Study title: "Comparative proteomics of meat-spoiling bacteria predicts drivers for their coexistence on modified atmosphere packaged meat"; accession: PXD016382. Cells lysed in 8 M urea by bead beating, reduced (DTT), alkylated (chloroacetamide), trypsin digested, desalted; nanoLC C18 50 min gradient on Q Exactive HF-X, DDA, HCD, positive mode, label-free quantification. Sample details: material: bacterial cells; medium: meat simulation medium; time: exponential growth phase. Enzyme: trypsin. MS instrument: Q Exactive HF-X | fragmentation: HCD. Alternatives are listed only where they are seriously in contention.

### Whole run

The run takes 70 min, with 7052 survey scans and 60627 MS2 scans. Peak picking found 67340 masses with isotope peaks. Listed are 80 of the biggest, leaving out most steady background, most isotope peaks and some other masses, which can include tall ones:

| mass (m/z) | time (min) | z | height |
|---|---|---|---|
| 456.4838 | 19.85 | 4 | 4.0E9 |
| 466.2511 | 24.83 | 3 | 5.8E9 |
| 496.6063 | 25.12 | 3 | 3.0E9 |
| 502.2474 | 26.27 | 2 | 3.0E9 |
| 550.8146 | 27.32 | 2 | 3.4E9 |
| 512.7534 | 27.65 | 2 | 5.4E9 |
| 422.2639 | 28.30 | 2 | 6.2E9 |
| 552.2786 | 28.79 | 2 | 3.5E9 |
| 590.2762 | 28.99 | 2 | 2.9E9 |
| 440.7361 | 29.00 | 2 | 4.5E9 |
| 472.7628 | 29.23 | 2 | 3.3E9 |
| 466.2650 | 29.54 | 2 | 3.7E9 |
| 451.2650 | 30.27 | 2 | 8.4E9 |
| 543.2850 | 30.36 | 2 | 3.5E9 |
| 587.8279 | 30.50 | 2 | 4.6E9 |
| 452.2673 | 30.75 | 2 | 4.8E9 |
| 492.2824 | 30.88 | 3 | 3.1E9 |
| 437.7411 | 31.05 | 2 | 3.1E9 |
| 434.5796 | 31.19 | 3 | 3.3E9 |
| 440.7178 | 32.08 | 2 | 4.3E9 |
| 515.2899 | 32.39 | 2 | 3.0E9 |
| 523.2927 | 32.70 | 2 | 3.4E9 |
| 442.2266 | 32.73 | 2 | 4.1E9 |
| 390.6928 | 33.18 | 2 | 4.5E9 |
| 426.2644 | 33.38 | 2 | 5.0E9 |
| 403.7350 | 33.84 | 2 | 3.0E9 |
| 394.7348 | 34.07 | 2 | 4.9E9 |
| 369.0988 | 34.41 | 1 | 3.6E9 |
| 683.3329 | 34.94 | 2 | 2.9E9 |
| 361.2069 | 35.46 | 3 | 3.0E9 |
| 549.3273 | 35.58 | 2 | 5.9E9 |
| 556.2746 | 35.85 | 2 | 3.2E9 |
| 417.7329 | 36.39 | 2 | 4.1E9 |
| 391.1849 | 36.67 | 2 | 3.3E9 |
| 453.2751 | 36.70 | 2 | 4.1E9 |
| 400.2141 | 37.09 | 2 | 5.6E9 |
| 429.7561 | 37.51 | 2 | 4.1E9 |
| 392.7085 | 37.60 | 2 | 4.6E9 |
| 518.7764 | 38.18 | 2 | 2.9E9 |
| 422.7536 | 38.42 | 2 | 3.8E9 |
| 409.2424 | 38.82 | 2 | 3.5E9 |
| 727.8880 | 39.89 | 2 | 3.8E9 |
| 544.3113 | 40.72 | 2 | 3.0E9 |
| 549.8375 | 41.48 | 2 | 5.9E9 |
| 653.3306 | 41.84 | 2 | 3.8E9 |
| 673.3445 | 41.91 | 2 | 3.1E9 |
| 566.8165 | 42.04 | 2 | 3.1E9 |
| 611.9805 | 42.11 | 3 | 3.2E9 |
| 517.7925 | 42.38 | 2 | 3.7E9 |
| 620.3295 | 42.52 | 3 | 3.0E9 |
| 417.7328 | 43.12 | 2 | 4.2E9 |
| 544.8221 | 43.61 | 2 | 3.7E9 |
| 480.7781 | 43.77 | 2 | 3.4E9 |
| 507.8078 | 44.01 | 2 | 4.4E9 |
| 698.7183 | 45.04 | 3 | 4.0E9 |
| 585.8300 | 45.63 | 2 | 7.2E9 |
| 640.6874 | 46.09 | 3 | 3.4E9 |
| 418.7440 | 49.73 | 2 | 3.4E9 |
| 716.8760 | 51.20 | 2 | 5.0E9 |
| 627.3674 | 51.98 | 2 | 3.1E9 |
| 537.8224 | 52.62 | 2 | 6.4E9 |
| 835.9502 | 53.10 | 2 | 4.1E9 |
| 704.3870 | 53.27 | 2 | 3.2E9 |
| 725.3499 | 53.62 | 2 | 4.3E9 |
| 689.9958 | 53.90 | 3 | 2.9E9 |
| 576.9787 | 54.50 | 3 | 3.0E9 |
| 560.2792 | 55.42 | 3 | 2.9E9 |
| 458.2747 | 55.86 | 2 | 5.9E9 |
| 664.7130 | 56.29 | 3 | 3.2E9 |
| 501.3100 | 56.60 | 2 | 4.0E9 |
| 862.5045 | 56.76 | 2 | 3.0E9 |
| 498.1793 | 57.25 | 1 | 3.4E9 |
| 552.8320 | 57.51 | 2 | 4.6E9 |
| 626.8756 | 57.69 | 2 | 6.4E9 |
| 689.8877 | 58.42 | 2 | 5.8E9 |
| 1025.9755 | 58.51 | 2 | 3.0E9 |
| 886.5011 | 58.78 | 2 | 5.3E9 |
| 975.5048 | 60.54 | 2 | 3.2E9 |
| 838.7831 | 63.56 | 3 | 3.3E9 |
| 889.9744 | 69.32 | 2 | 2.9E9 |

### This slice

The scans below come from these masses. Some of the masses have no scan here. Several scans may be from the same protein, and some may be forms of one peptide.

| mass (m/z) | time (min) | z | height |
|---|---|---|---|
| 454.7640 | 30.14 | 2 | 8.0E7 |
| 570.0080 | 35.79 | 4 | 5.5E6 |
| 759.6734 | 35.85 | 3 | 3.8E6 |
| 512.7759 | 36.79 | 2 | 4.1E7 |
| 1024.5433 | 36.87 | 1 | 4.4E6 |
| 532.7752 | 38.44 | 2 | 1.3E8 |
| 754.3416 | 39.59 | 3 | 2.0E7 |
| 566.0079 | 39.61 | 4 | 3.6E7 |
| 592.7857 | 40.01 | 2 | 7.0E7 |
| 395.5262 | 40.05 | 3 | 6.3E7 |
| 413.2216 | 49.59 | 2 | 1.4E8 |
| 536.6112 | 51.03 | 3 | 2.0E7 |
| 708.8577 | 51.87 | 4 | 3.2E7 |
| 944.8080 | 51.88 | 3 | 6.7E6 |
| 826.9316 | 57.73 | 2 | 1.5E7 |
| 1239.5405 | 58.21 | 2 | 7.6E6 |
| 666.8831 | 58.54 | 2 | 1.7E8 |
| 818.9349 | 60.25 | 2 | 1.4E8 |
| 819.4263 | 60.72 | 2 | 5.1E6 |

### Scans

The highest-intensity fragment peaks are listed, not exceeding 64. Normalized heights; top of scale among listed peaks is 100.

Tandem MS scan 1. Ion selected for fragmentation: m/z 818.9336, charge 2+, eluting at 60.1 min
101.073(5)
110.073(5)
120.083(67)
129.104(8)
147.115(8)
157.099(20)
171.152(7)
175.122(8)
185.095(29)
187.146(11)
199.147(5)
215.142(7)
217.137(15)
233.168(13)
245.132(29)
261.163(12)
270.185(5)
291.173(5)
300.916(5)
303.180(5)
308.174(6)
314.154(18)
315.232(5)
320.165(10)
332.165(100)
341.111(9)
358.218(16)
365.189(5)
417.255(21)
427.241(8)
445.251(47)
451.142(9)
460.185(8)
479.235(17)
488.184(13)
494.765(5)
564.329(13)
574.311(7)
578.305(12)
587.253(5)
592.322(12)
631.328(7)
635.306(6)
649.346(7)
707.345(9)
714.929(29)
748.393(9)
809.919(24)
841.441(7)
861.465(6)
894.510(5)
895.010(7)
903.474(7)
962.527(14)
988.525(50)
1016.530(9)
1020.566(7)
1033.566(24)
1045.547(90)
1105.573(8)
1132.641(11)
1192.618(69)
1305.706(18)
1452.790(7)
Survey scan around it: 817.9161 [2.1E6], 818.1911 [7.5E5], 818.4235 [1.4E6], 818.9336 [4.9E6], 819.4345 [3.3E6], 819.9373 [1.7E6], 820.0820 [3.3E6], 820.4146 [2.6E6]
Best candidate: SPFLFGPALEVNSMK
Chance of being right: 99%
Other contenders: -
Source protein: Aminopeptidase P family protein (KII88_07060, A0AB35G0I1)
Identified fragments:
147.115	y1
365.189	y3
479.235	y4
578.305	y5
707.345	y6
988.525	y9
494.765	y9²⁺
1045.547	y10
1192.618	y11
1305.706	y12
185.095	b2
332.165	b3
445.251	b4
592.322	b5
649.346	b6
129.104	y1-H2O
314.154	b3-H2O
427.241	b4-H2O
574.311	b5-H2O
631.328	b6-H2O
157.099	a2
417.255	a4
564.329	a5
217.137	internal-PF-CO
233.168	internal-FL-CO
245.132	internal-PF
261.163	internal-FL
358.218	internal-PFL
120.083	F immonium

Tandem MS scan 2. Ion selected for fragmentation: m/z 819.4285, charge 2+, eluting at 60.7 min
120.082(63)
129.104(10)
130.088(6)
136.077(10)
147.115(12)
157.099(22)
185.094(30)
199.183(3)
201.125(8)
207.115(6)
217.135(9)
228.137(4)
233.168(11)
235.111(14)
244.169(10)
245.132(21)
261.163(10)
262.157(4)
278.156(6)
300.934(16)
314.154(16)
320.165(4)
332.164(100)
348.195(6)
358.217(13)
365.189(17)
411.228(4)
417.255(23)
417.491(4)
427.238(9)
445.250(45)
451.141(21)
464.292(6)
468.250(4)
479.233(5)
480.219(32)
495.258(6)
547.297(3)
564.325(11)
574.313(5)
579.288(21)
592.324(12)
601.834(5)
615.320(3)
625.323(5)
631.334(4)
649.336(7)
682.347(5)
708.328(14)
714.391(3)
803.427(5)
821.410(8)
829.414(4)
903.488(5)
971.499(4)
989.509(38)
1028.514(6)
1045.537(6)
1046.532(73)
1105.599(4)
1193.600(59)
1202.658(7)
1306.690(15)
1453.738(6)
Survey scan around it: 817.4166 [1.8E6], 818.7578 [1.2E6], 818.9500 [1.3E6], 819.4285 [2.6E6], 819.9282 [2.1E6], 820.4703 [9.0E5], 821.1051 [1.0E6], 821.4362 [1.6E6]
Against scan 1, this peptide measures about 0.99 Da heavier. Shared peaks include that scan's b2, b3, b4, b5, b6, y1 and y3. Moved by the same mass, divided by the ion's charge: that scan's y4 to 480.219, y5 to 579.288, y6 to 708.328, y9 to 989.509, y9²⁺ to 495.258.
Best candidate: SPFLFGPALEVN[Deamidated]SMK
Chance of being right: 98%
Other contenders: -
Source protein: Aminopeptidase P family protein (KII88_07060, A0AB35G0I1)
Identified fragments:
147.115	y1
278.156	y2
365.189	y3
480.219	y4
579.288	y5
708.328	y6
821.410	y7
989.509	y9
495.258	y9²⁺
1046.532	y10
1193.600	y11
1306.690	y12
185.094	b2
332.164	b3
445.250	b4
592.324	b5
649.336	b6
129.104	y1-H2O
130.088	y1-NH3
971.499	y9-H2O
1028.514	y10-H2O
314.154	b3-H2O
427.238	b4-H2O
574.313	b5-H2O
631.334	b6-H2O
157.099	a2
417.255	a4
564.325	a5
217.135	internal-PF-CO
233.168	internal-FL-CO
245.132	internal-PF
261.163	internal-FL
358.217	internal-PFL
411.228	internal-PALE
625.323	internal-PALEVN[Deamidated]
120.082	F immonium

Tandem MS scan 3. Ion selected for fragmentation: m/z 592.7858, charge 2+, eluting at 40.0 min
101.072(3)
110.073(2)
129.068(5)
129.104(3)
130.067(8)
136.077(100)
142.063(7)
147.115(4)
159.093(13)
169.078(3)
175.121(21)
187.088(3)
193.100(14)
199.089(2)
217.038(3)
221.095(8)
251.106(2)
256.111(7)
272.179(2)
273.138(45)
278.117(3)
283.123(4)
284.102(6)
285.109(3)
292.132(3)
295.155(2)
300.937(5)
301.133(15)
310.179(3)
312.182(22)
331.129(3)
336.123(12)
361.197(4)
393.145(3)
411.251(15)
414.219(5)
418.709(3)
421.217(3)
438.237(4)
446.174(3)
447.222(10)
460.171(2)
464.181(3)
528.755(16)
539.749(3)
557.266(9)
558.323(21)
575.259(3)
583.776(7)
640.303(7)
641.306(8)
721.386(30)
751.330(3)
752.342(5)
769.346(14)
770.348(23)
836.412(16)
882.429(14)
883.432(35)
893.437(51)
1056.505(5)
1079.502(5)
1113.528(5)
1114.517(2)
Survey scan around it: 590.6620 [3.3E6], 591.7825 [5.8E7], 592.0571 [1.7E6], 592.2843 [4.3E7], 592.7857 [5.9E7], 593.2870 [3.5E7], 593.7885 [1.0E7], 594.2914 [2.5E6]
Best candidate: AGYGDYFVHR
Chance of being right: 99%
Other contenders: -
Source protein: Aminopeptidase P family protein (KII88_07060, A0AB35G0I1)
Identified fragments:
175.121	y1
312.182	y2
411.251	y3
558.323	y4
721.386	y5
361.197	y5²⁺
836.412	y6
418.709	y6²⁺
893.437	y7
447.222	y7²⁺
1056.505	y8
528.755	y8²⁺
1113.528	y9
557.266	y9²⁺
129.068	b2
292.132	b3
464.181	b5
295.155	y2-NH3
446.174	b5-H2O
101.072	a2
583.776	prec-H2O²⁺
193.100	internal-GY-CO
221.095	internal-GY
278.117	internal-GYG
336.123	internal-YGD
393.145	internal-GYGD
110.073	H immonium
136.077	Y immonium

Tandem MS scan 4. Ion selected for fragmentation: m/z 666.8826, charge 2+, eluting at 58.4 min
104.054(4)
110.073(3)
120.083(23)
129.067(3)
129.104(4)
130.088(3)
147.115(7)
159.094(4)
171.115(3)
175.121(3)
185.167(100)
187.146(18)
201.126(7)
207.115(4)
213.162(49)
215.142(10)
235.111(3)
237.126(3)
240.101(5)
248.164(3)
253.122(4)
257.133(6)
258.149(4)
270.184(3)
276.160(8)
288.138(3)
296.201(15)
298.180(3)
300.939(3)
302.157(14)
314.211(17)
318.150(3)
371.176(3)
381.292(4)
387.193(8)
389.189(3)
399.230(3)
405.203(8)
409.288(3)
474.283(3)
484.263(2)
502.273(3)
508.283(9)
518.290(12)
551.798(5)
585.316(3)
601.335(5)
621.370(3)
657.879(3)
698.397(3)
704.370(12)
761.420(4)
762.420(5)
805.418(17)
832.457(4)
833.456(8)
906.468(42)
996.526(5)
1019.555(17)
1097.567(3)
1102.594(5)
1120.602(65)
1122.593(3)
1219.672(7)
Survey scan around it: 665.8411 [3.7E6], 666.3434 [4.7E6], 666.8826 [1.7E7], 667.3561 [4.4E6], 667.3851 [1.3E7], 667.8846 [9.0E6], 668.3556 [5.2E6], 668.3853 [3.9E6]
Best candidate: IVTLTTWLEEK
Chance of being right: 99%
Other contenders: -
Source protein: Aminopeptidase P family protein (KII88_07060, A0AB35G0I1)
Identified fragments:
147.115	y1
276.160	y2
405.203	y3
518.290	y4
704.370	y5
805.418	y6
906.468	y7
1019.555	y8
1120.602	y9
1219.672	y10
213.162	b2
314.211	b3
129.104	y1-H2O
130.088	y1-NH3
258.149	y2-H2O
387.193	y3-H2O
1102.594	y9-H2O
551.798	y9-H2O²⁺
601.335	y10-H2O²⁺
296.201	b3-H2O
409.288	b4-H2O
185.167	a2
657.879	prec-H2O²⁺
187.146	internal-TL-CO
201.126	internal-VT
215.142	internal-TL
288.138	internal-TW
371.176	internal-TTW-H2O
389.189	internal-TTW
502.273	internal-LTTW
159.094	W immonium

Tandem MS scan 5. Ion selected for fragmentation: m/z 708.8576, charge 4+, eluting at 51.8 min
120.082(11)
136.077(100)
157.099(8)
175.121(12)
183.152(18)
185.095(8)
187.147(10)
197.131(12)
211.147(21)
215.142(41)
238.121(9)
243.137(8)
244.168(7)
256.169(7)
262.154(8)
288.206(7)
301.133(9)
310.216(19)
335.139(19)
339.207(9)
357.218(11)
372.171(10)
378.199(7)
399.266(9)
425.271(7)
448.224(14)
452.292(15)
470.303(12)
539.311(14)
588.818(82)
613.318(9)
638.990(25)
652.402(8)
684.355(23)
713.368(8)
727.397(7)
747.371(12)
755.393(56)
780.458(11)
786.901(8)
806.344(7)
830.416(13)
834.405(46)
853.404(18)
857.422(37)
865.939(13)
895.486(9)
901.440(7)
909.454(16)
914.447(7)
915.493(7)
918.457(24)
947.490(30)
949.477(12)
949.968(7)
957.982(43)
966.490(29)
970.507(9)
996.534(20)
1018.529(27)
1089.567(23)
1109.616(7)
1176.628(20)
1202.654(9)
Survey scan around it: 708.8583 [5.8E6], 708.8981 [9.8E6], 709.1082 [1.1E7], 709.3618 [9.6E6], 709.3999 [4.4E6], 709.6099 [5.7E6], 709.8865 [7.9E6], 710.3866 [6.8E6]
Best candidate: YHALQAAYPSASFNSDITDQINHLR
Chance of being right: 99%
Other contenders: -
Source protein: Aminopeptidase P family protein (KII88_07060, A0AB35G0I1)
Identified fragments:
175.121	y1
288.206	y2
425.271	y3
539.311	y4
652.402	y5
780.458	y6
895.486	y7
996.534	y8
1109.616	y9
713.368	y12²⁺
786.901	y13²⁺
830.416	y14²⁺
865.939	y15²⁺
909.454	y16²⁺
957.982	y17²⁺
638.990	y17³⁺
301.133	b2
372.171	b3
613.318	b5
684.355	b6
755.393	b7
378.199	b7²⁺
918.457	b8
857.422	y15-NH3²⁺
901.440	b8-NH3
727.397	a7
157.099	internal-PS-CO
185.095	internal-PS
120.082	F immonium
136.077	Y immonium
Likely co-fragmented peptide: ITIAALSDEAGISR (2+, m/z 708.90): b2 215.142, y2 262.154, b4 399.266, b5 470.303, y7 747.371, y8 834.405, y9 947.490, y10 1018.529, y11 1089.567, y12 1202.654

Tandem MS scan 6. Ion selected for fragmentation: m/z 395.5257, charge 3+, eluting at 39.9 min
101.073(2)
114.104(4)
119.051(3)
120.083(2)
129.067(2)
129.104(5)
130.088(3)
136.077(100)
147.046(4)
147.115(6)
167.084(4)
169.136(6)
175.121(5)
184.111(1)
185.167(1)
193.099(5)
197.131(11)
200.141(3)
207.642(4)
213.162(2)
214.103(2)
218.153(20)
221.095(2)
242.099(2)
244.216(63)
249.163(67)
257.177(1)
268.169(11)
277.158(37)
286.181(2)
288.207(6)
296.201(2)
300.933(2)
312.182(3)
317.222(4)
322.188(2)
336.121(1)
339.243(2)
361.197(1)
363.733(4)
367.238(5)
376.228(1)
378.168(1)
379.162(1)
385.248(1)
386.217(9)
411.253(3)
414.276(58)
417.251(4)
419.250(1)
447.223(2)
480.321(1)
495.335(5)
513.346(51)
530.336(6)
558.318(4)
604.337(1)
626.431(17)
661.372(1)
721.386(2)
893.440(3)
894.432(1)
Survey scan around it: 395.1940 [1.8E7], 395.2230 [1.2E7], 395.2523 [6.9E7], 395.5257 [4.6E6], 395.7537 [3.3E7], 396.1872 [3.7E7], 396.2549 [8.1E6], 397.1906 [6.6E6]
The same neutral mass as scan 3, at another charge and at about the same time. Recurring here: scan 3's y1, y2, y3, y4, y5, y5²⁺, y7 and y7²⁺.
Best candidate: AGYGDYFVHR
Chance of being right: 99%
Other contenders: -
Source protein: Aminopeptidase P family protein (KII88_07060, A0AB35G0I1)
Identified fragments:
175.121	y1
312.182	y2
411.253	y3
558.318	y4
721.386	y5
361.197	y5²⁺
893.440	y7
447.223	y7²⁺
129.067	b2
101.073	a2
336.121	internal-YGD
120.083	F immonium
136.077	Y immonium
Likely co-fragmented peptide: YLVPVAK (2+, m/z 395.25): y1 147.115, y2 218.153, b2 277.158, y3 317.222, b3 376.228, y4 414.276, y5 513.346, y6 626.431

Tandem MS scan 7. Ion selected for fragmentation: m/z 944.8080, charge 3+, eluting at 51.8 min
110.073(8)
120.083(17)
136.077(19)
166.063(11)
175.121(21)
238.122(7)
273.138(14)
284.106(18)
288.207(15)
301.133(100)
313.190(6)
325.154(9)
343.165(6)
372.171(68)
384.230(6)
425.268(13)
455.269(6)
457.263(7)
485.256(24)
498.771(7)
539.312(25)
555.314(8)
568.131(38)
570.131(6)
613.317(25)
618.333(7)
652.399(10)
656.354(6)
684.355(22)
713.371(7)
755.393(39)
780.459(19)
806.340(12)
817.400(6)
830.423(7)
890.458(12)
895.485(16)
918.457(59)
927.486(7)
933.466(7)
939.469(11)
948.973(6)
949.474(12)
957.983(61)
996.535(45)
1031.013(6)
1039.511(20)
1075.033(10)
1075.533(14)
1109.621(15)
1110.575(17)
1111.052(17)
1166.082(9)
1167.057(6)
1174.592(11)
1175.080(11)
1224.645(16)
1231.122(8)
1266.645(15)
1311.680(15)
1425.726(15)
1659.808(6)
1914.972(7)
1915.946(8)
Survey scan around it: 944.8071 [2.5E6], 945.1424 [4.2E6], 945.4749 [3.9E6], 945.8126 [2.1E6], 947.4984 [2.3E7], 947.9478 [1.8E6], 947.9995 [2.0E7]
Same neutral mass as scan 5, at another charge and at about the same time. Shared peaks include that scan's y5, y6, y7, y8, y9, y12²⁺, y14²⁺ and y17²⁺.
Best candidate: YHALQAAYPSASFNSDITDQINHLR
Chance of being right: 99%
Other contenders: -
Source protein: Aminopeptidase P family protein (KII88_07060, A0AB35G0I1)
Identified fragments:
175.121	y1
288.207	y2
425.268	y3
539.312	y4
652.399	y5
780.459	y6
895.485	y7
996.535	y8
498.771	y8²⁺
1109.621	y9
555.314	y9²⁺
1224.645	y10
1311.680	y11
1425.726	y12
713.371	y12²⁺
830.423	y14²⁺
957.983	y17²⁺
1039.511	y18²⁺
1075.033	y19²⁺
1174.592	y21²⁺
1231.122	y22²⁺
1266.645	y23²⁺
301.133	b2
372.171	b3
485.256	b4
613.317	b5
684.355	b6
755.393	b7
918.457	b8
948.973	y17-H2O²⁺
949.474	y17-NH3²⁺
273.138	a2
457.263	a4
890.458	a8
313.190	internal-ALQ
343.165	internal-PSAS
384.230	internal-ALQA
110.073	H immonium
120.083	F immonium
136.077	Y immonium
1075.533	y19²⁺ M+1

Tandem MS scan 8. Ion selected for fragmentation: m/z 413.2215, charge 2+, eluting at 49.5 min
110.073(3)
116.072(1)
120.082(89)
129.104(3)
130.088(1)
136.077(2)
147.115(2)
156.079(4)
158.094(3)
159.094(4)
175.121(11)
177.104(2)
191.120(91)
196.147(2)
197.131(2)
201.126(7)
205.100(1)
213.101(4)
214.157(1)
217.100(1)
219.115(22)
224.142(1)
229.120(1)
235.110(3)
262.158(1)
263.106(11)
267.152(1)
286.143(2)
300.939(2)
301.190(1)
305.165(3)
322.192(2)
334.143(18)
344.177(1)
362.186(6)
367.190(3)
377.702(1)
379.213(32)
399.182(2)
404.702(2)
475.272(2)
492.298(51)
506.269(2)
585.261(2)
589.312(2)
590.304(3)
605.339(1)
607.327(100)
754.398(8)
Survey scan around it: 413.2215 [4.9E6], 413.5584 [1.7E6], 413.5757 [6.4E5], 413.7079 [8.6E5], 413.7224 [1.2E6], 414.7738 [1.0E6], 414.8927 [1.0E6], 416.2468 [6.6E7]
Best candidate: AFDIGFR
Chance of being right: 99%
Other contenders: -
Source protein: Aminopeptidase P family protein (KII88_07060, A0AB35G0I1)
Identified fragments:
175.121	y1
322.192	y2
379.213	y3
492.298	y4
607.327	y5
754.398	y6
377.702	y6²⁺
219.115	b2
334.143	b3
158.094	y1-NH3
305.165	y2-NH3
362.186	y3-NH3
475.272	y4-NH3
589.312	y5-H2O
590.304	y5-NH3
191.120	a2
177.104	internal-GF-CO
201.126	internal-DI-CO
205.100	internal-GF
229.120	internal-DI
235.110	internal-FD-CO
263.106	internal-FD
286.143	internal-DIG
120.082	F immonium

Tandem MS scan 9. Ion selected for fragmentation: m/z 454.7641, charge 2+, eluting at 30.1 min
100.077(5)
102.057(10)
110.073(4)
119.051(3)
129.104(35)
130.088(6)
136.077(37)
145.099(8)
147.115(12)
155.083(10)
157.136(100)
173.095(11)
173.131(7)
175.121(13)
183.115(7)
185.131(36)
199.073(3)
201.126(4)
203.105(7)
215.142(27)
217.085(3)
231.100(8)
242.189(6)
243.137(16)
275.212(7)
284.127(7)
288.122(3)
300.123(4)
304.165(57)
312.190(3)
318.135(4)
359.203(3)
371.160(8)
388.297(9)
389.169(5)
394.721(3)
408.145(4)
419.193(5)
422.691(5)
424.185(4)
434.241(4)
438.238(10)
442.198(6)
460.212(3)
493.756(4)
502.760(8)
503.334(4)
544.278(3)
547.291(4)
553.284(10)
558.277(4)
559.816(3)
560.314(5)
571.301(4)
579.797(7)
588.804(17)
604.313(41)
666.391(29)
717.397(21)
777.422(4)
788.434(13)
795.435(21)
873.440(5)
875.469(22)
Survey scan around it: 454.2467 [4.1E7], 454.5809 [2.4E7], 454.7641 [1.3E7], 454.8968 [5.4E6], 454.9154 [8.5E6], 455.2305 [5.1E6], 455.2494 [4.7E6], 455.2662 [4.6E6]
Best candidate: IEYDLKK
Chance of being right: 98%
Other contenders: -
Source protein: Aminopeptidase P family protein (KII88_07060, A0AB35G0I1)
Identified fragments:
147.115	y1
275.212	y2
388.297	y3
666.391	y5
795.435	y6
243.137	b2
129.104	y1-H2O
130.088	y1-NH3
777.422	y6-H2O
215.142	a2
408.145	internal-EYD
102.057	E immonium
136.077	Y immonium
Likely co-fragmented peptide: ALATESAIGKDER (3+, m/z 454.25): y1 175.121, b2 185.131, y2 304.165, y3 419.193, y4 547.291, y5 604.313, y6 717.397, y7 788.434, y8 875.469

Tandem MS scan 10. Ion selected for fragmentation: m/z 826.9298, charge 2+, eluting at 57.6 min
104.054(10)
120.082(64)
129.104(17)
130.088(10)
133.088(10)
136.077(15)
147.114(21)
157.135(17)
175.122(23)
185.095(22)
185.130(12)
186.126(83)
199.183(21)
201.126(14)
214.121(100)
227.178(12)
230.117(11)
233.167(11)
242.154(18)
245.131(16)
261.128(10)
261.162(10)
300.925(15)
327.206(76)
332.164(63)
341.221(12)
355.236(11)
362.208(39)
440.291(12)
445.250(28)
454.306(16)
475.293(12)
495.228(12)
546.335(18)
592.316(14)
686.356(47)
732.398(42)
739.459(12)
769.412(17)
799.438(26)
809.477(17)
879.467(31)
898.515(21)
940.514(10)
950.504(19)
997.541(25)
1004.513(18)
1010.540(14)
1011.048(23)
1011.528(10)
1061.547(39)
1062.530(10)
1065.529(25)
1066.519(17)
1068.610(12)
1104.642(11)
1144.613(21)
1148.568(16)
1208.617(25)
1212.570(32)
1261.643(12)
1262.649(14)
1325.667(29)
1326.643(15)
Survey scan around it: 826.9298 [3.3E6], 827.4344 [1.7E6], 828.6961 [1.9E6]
Against scan 1, this peptide measures about 15.99 Da heavier. Shared peaks include that scan's b2, b3, b4, b5 and y1. Shifted by that mass: that scan's y4 to 495.228, y9 to 1004.513, y10 to 1061.547, y11 to 1208.617.
Best candidate: SPFLFGPALEVNSM[Oxidation]K
Chance of being right: 90%
Other contenders: -
Source protein: Aminopeptidase P family protein (KII88_07060, A0AB35G0I1)
Identified fragments:
147.114	y1
495.228	y4
1004.513	y9
1061.547	y10
1208.617	y11
185.095	b2
332.164	b3
445.250	b4
592.316	b5
129.104	y1-H2O
130.088	y1-NH3
940.514	y9-CH4SO
997.541	y10-CH4SO
1144.613	y11-CH4SO
799.438	b8-H2O
104.054	M immonium
120.082	F immonium
Likely co-fragmented peptide: NVLLM[Oxidation]DAFGEALSQK (2+, m/z 826.42): b2 214.121, b3 327.206, y3 362.208, b4 440.291, y4 475.293, y5 546.335, y7 732.398, y8 879.467, y9 950.504, y10 1065.529, y11 1212.570

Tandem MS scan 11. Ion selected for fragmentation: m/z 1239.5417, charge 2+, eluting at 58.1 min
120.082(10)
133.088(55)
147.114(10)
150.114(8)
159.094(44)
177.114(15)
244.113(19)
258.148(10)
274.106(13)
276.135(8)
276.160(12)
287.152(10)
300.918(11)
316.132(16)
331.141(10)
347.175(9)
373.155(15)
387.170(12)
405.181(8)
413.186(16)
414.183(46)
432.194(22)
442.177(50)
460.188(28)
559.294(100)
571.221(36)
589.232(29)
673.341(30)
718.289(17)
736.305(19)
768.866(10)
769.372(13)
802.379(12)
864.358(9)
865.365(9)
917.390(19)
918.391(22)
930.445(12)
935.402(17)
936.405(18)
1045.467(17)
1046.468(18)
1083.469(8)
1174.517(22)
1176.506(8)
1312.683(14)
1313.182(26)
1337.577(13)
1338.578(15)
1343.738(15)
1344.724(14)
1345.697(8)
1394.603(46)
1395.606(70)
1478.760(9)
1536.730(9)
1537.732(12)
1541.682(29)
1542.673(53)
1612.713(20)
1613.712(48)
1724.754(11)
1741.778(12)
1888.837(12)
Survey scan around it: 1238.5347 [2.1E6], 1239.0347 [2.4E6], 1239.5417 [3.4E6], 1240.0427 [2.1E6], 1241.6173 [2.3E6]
Best candidate: ESGWEFQAFGYEDQENPWEK as its M+2 isotope
Chance of being right: 99%
Other contenders: -
Source protein: Aminopeptidase P family protein (KII88_07060, A0AB35G0I1)
Identified fragments:
147.114	y1
276.160	y2
559.294	y4
673.341	y5
802.379	y6
930.445	y7
1045.467	y8
1174.517	y9
1337.577	y10
1394.603	y11
1541.682	y12
1612.713	y13
274.106	b3
460.188	b4
589.232	b5
736.305	b6
864.358	b7
935.402	b8
258.148	y2-H2O
442.177	b4-H2O
571.221	b5-H2O
718.289	b6-H2O
917.390	b8-H2O
432.194	a4
244.113	internal-GW
276.135	internal-FQ
316.132	internal-WE
347.175	internal-FQA
373.155	internal-GWE
387.170	internal-EFQ-H2O
405.181	internal-EFQ
413.186	internal-PWE
120.082	F immonium
159.094	W immonium
865.365	b7 M+1
918.391	b8-H2O M+1
936.405	b8 M+1
1046.468	y8 M+1
1338.578	y10 M+1
1395.606	y11 M+1
1542.673	y12 M+1
1613.712	y13 M+1

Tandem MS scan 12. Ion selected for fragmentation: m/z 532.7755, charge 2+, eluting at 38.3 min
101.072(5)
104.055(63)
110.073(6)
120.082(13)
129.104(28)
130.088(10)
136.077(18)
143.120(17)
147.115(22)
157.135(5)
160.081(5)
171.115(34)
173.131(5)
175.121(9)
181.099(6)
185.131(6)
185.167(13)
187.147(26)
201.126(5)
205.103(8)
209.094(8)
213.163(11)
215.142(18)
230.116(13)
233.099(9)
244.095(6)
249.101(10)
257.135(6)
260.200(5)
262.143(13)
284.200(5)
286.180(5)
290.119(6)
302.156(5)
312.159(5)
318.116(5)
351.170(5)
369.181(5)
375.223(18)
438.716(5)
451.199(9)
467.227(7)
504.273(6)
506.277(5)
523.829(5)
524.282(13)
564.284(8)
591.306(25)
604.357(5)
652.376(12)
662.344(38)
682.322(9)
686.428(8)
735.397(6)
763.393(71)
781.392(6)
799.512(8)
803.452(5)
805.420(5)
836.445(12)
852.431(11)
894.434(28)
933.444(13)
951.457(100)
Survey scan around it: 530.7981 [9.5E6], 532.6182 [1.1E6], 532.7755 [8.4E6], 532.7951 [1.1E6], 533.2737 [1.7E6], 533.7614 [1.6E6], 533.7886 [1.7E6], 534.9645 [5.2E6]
Best candidate: IGMTASELDK
Chance of being right: 99%
Other contenders: -
Source protein: Aminopeptidase P family protein (KII88_07060, A0AB35G0I1)
Identified fragments:
147.115	y1
262.143	y2
504.273	y4
591.306	y5
662.344	y6
763.393	y7
894.434	y8
951.457	y9
171.115	b2
302.156	b3
129.104	y1-H2O
130.088	y1-NH3
438.716	y8-H2O²⁺
933.444	y9-H2O
467.227	y9-H2O²⁺
143.120	a2
205.103	internal-MT-CO
233.099	internal-MT
290.119	internal-GMT
104.055	M immonium

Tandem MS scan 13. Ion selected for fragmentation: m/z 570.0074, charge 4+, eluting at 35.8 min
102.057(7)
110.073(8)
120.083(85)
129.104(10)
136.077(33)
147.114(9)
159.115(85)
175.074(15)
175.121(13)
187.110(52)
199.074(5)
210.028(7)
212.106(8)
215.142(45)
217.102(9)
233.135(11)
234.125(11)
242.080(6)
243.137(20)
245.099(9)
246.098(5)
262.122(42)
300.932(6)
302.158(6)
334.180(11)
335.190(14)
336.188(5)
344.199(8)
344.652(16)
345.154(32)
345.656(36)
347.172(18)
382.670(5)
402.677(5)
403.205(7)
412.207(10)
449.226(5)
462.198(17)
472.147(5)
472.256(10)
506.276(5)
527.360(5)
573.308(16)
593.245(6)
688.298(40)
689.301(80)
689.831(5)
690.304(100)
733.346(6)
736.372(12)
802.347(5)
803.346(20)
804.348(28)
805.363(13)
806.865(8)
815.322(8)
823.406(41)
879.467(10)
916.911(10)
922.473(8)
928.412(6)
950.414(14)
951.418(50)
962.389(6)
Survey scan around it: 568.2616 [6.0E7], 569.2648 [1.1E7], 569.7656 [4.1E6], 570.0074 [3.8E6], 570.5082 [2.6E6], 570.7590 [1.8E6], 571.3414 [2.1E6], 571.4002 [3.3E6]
Best candidate: IEDSGYM[Oxidation]SHDGFVSYTHTSK
Chance of being right: 99%
Other contenders: -
Source protein: Aminopeptidase P family protein (KII88_07060, A0AB35G0I1)
Identified fragments:
147.114	y1
472.256	y4
573.308	y5
736.372	y6
823.406	y7
412.207	y7²⁺
922.473	y8
689.831	y12²⁺
733.346	y13²⁺
806.865	y14²⁺
916.911	y16²⁺
243.137	b2
129.104	y1-H2O
403.205	y7-H2O²⁺
951.418	y17-H2O²⁺
215.142	a2
334.180	internal-FVS
102.057	E immonium
110.073	H immonium
120.083	F immonium
136.077	Y immonium

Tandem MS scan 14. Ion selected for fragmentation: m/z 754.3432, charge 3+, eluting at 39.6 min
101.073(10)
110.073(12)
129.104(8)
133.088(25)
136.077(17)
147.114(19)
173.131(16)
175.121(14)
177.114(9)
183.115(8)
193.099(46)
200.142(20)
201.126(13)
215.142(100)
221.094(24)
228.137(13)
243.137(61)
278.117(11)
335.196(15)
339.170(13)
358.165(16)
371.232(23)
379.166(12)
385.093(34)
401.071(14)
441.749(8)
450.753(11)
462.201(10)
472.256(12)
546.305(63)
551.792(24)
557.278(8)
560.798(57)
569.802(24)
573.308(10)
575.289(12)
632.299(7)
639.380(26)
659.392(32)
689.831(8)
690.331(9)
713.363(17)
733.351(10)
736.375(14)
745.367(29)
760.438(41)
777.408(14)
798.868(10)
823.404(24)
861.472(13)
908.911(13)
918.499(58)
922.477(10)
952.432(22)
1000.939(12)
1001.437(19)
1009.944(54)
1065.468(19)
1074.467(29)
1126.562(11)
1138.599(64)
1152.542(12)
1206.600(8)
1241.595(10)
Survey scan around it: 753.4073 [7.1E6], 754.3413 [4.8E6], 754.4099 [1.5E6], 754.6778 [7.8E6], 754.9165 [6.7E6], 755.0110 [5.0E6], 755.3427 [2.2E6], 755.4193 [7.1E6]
Relative to scan 13, the neutral mass is about 15.99 Da lighter. The peaks in common include that scan's y1, y4, y5, y6, y7, y8, y12²⁺ and y13²⁺. Moved by the same mass, divided by the ion's charge: that scan's y14²⁺ to 798.868, y16²⁺ to 908.911.
Best candidate: IEDSGYMSHDGFVSYTHTSK
Chance of being right: 99%
Other contenders: -
Source protein: Aminopeptidase P family protein (KII88_07060, A0AB35G0I1)
Identified fragments:
147.114	y1
335.196	y3
472.256	y4
573.308	y5
736.375	y6
823.404	y7
922.477	y8
1126.562	y10
1241.595	y11
689.831	y12²⁺
733.351	y13²⁺
798.868	y14²⁺
908.911	y16²⁺
952.432	y17²⁺
1009.944	y18²⁺
1074.467	y19²⁺
243.137	b2
358.165	b3
129.104	y1-H2O
1000.939	y18-H2O²⁺
1001.437	y18-NH3²⁺
1065.468	y19-H2O²⁺
215.142	a2
110.073	H immonium
136.077	Y immonium
690.331	y12²⁺ M+1

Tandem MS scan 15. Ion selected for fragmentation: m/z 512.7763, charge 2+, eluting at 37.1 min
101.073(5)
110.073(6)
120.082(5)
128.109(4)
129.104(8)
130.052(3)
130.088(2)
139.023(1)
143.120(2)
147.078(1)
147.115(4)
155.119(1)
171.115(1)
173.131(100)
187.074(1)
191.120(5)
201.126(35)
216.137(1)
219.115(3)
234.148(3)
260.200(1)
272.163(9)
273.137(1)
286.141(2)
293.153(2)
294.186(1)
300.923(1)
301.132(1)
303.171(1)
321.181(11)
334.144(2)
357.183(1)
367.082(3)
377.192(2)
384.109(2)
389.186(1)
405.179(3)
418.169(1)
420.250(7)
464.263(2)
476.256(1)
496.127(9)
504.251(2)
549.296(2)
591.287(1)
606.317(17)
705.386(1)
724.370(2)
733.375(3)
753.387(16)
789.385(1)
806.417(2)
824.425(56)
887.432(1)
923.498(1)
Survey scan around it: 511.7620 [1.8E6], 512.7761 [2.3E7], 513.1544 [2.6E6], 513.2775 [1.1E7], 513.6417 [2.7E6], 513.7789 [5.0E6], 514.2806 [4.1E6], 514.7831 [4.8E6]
Best candidate: TVAFGEVSSK
Chance of being right: 99%
Other contenders: -
Source protein: Aminopeptidase P family protein (KII88_07060, A0AB35G0I1)
Identified fragments:
147.115	y1
234.148	y2
321.181	y3
420.250	y4
549.296	y5
606.317	y6
753.387	y7
824.425	y8
923.498	y9
201.126	b2
272.163	b3
476.256	b5
129.104	y1-H2O
130.088	y1-NH3
216.137	y2-H2O
303.171	y3-H2O
806.417	y8-H2O
173.131	a2
143.120	internal-VA-CO
171.115	internal-VA
187.074	internal-GE
191.120	internal-AF-CO
219.115	internal-AF
286.141	internal-GEV
334.144	internal-FGE
405.179	internal-AFGE
120.082	F immonium

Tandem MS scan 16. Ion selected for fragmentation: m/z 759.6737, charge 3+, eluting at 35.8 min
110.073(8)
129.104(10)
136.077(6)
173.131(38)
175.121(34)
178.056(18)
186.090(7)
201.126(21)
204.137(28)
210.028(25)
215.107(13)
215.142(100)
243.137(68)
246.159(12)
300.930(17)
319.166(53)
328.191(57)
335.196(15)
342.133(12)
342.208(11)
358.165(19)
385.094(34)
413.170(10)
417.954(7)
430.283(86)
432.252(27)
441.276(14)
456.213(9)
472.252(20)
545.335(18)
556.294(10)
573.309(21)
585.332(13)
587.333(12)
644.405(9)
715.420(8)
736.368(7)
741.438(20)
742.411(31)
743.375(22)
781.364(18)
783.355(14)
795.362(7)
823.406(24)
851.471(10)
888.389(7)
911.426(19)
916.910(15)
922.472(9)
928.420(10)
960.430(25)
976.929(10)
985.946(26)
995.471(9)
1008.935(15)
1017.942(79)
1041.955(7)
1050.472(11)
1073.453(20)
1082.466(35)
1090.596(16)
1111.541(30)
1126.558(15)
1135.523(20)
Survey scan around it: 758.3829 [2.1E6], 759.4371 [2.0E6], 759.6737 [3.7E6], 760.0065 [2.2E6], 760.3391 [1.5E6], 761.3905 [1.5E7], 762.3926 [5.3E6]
Same neutral mass as scan 13, at another charge and at about the same time. Shared peaks include that scan's b2, y4, y5, y6, y7, y8 and y16²⁺.
Best candidate: IEDSGYM[Oxidation]SHDGFVSYTHTSK
Chance of being right: 99%
Other contenders: -
Source protein: Aminopeptidase P family protein (KII88_07060, A0AB35G0I1)
Identified fragments:
335.196	y3
472.252	y4
573.309	y5
736.368	y6
823.406	y7
922.472	y8
1126.558	y10
888.389	y15²⁺
916.910	y16²⁺
960.430	y17²⁺
1017.942	y18²⁺
1082.466	y19²⁺
243.137	b2
358.165	b3
129.104	y1-H2O
985.946	y18-CH4SO²⁺
1008.935	y18-H2O²⁺
1073.453	y19-H2O²⁺
215.142	a2
110.073	H immonium
136.077	Y immonium

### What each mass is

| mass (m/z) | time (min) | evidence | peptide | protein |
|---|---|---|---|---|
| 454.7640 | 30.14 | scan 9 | IEYDLKK | Aminopeptidase P family protein (A0AB35G0I1) |
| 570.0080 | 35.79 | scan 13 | IEDSGYM[Oxidation]SHDGFVSYTHTSK | Aminopeptidase P family protein (A0AB35G0I1) |
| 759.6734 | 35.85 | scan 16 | IEDSGYM[Oxidation]SHDGFVSYTHTSK | Aminopeptidase P family protein (A0AB35G0I1) |
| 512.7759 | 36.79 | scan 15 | TVAFGEVSSK | Aminopeptidase P family protein (A0AB35G0I1) |
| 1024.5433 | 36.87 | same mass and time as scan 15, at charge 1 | TVAFGEVSSK | Aminopeptidase P family protein (A0AB35G0I1) |
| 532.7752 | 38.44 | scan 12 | IGMTASELDK | Aminopeptidase P family protein (A0AB35G0I1) |
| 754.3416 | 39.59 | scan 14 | IEDSGYMSHDGFVSYTHTSK | Aminopeptidase P family protein (A0AB35G0I1) |
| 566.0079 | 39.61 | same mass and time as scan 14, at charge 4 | IEDSGYMSHDGFVSYTHTSK | Aminopeptidase P family protein (A0AB35G0I1) |
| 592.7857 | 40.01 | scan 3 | AGYGDYFVHR | Aminopeptidase P family protein (A0AB35G0I1) |
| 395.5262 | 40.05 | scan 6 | AGYGDYFVHR | Aminopeptidase P family protein (A0AB35G0I1) |
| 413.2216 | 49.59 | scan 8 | AFDIGFR | Aminopeptidase P family protein (A0AB35G0I1) |
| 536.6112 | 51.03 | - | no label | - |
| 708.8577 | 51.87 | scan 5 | YHALQAAYPSASFNSDITDQINHLR | Aminopeptidase P family protein (A0AB35G0I1) |
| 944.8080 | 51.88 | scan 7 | YHALQAAYPSASFNSDITDQINHLR | Aminopeptidase P family protein (A0AB35G0I1) |
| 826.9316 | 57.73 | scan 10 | SPFLFGPALEVNSM[Oxidation]K | Aminopeptidase P family protein (A0AB35G0I1) |
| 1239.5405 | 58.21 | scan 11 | ESGWEFQAFGYEDQENPWEK as its M+2 isotope | Aminopeptidase P family protein (A0AB35G0I1) |
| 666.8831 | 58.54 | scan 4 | IVTLTTWLEEK | Aminopeptidase P family protein (A0AB35G0I1) |
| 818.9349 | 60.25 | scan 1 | SPFLFGPALEVNSMK | Aminopeptidase P family protein (A0AB35G0I1) |
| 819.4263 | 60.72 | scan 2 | SPFLFGPALEVN[Deamidated]SMK | Aminopeptidase P family protein (A0AB35G0I1) |

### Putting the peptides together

- Scans 1, 2, 3, 4, 5, 6, 7, 8, 9, 10, 11, 12, 13, 14, 15 and 16: 10 peptides of Aminopeptidase P family protein (KII88_07060, A0AB35G0I1). These scans cover residues 6-16, 53-87, 113-137, 158-164, 179-185, 239-248, 269-278, 287-296 and 341-360 of its 365 residues.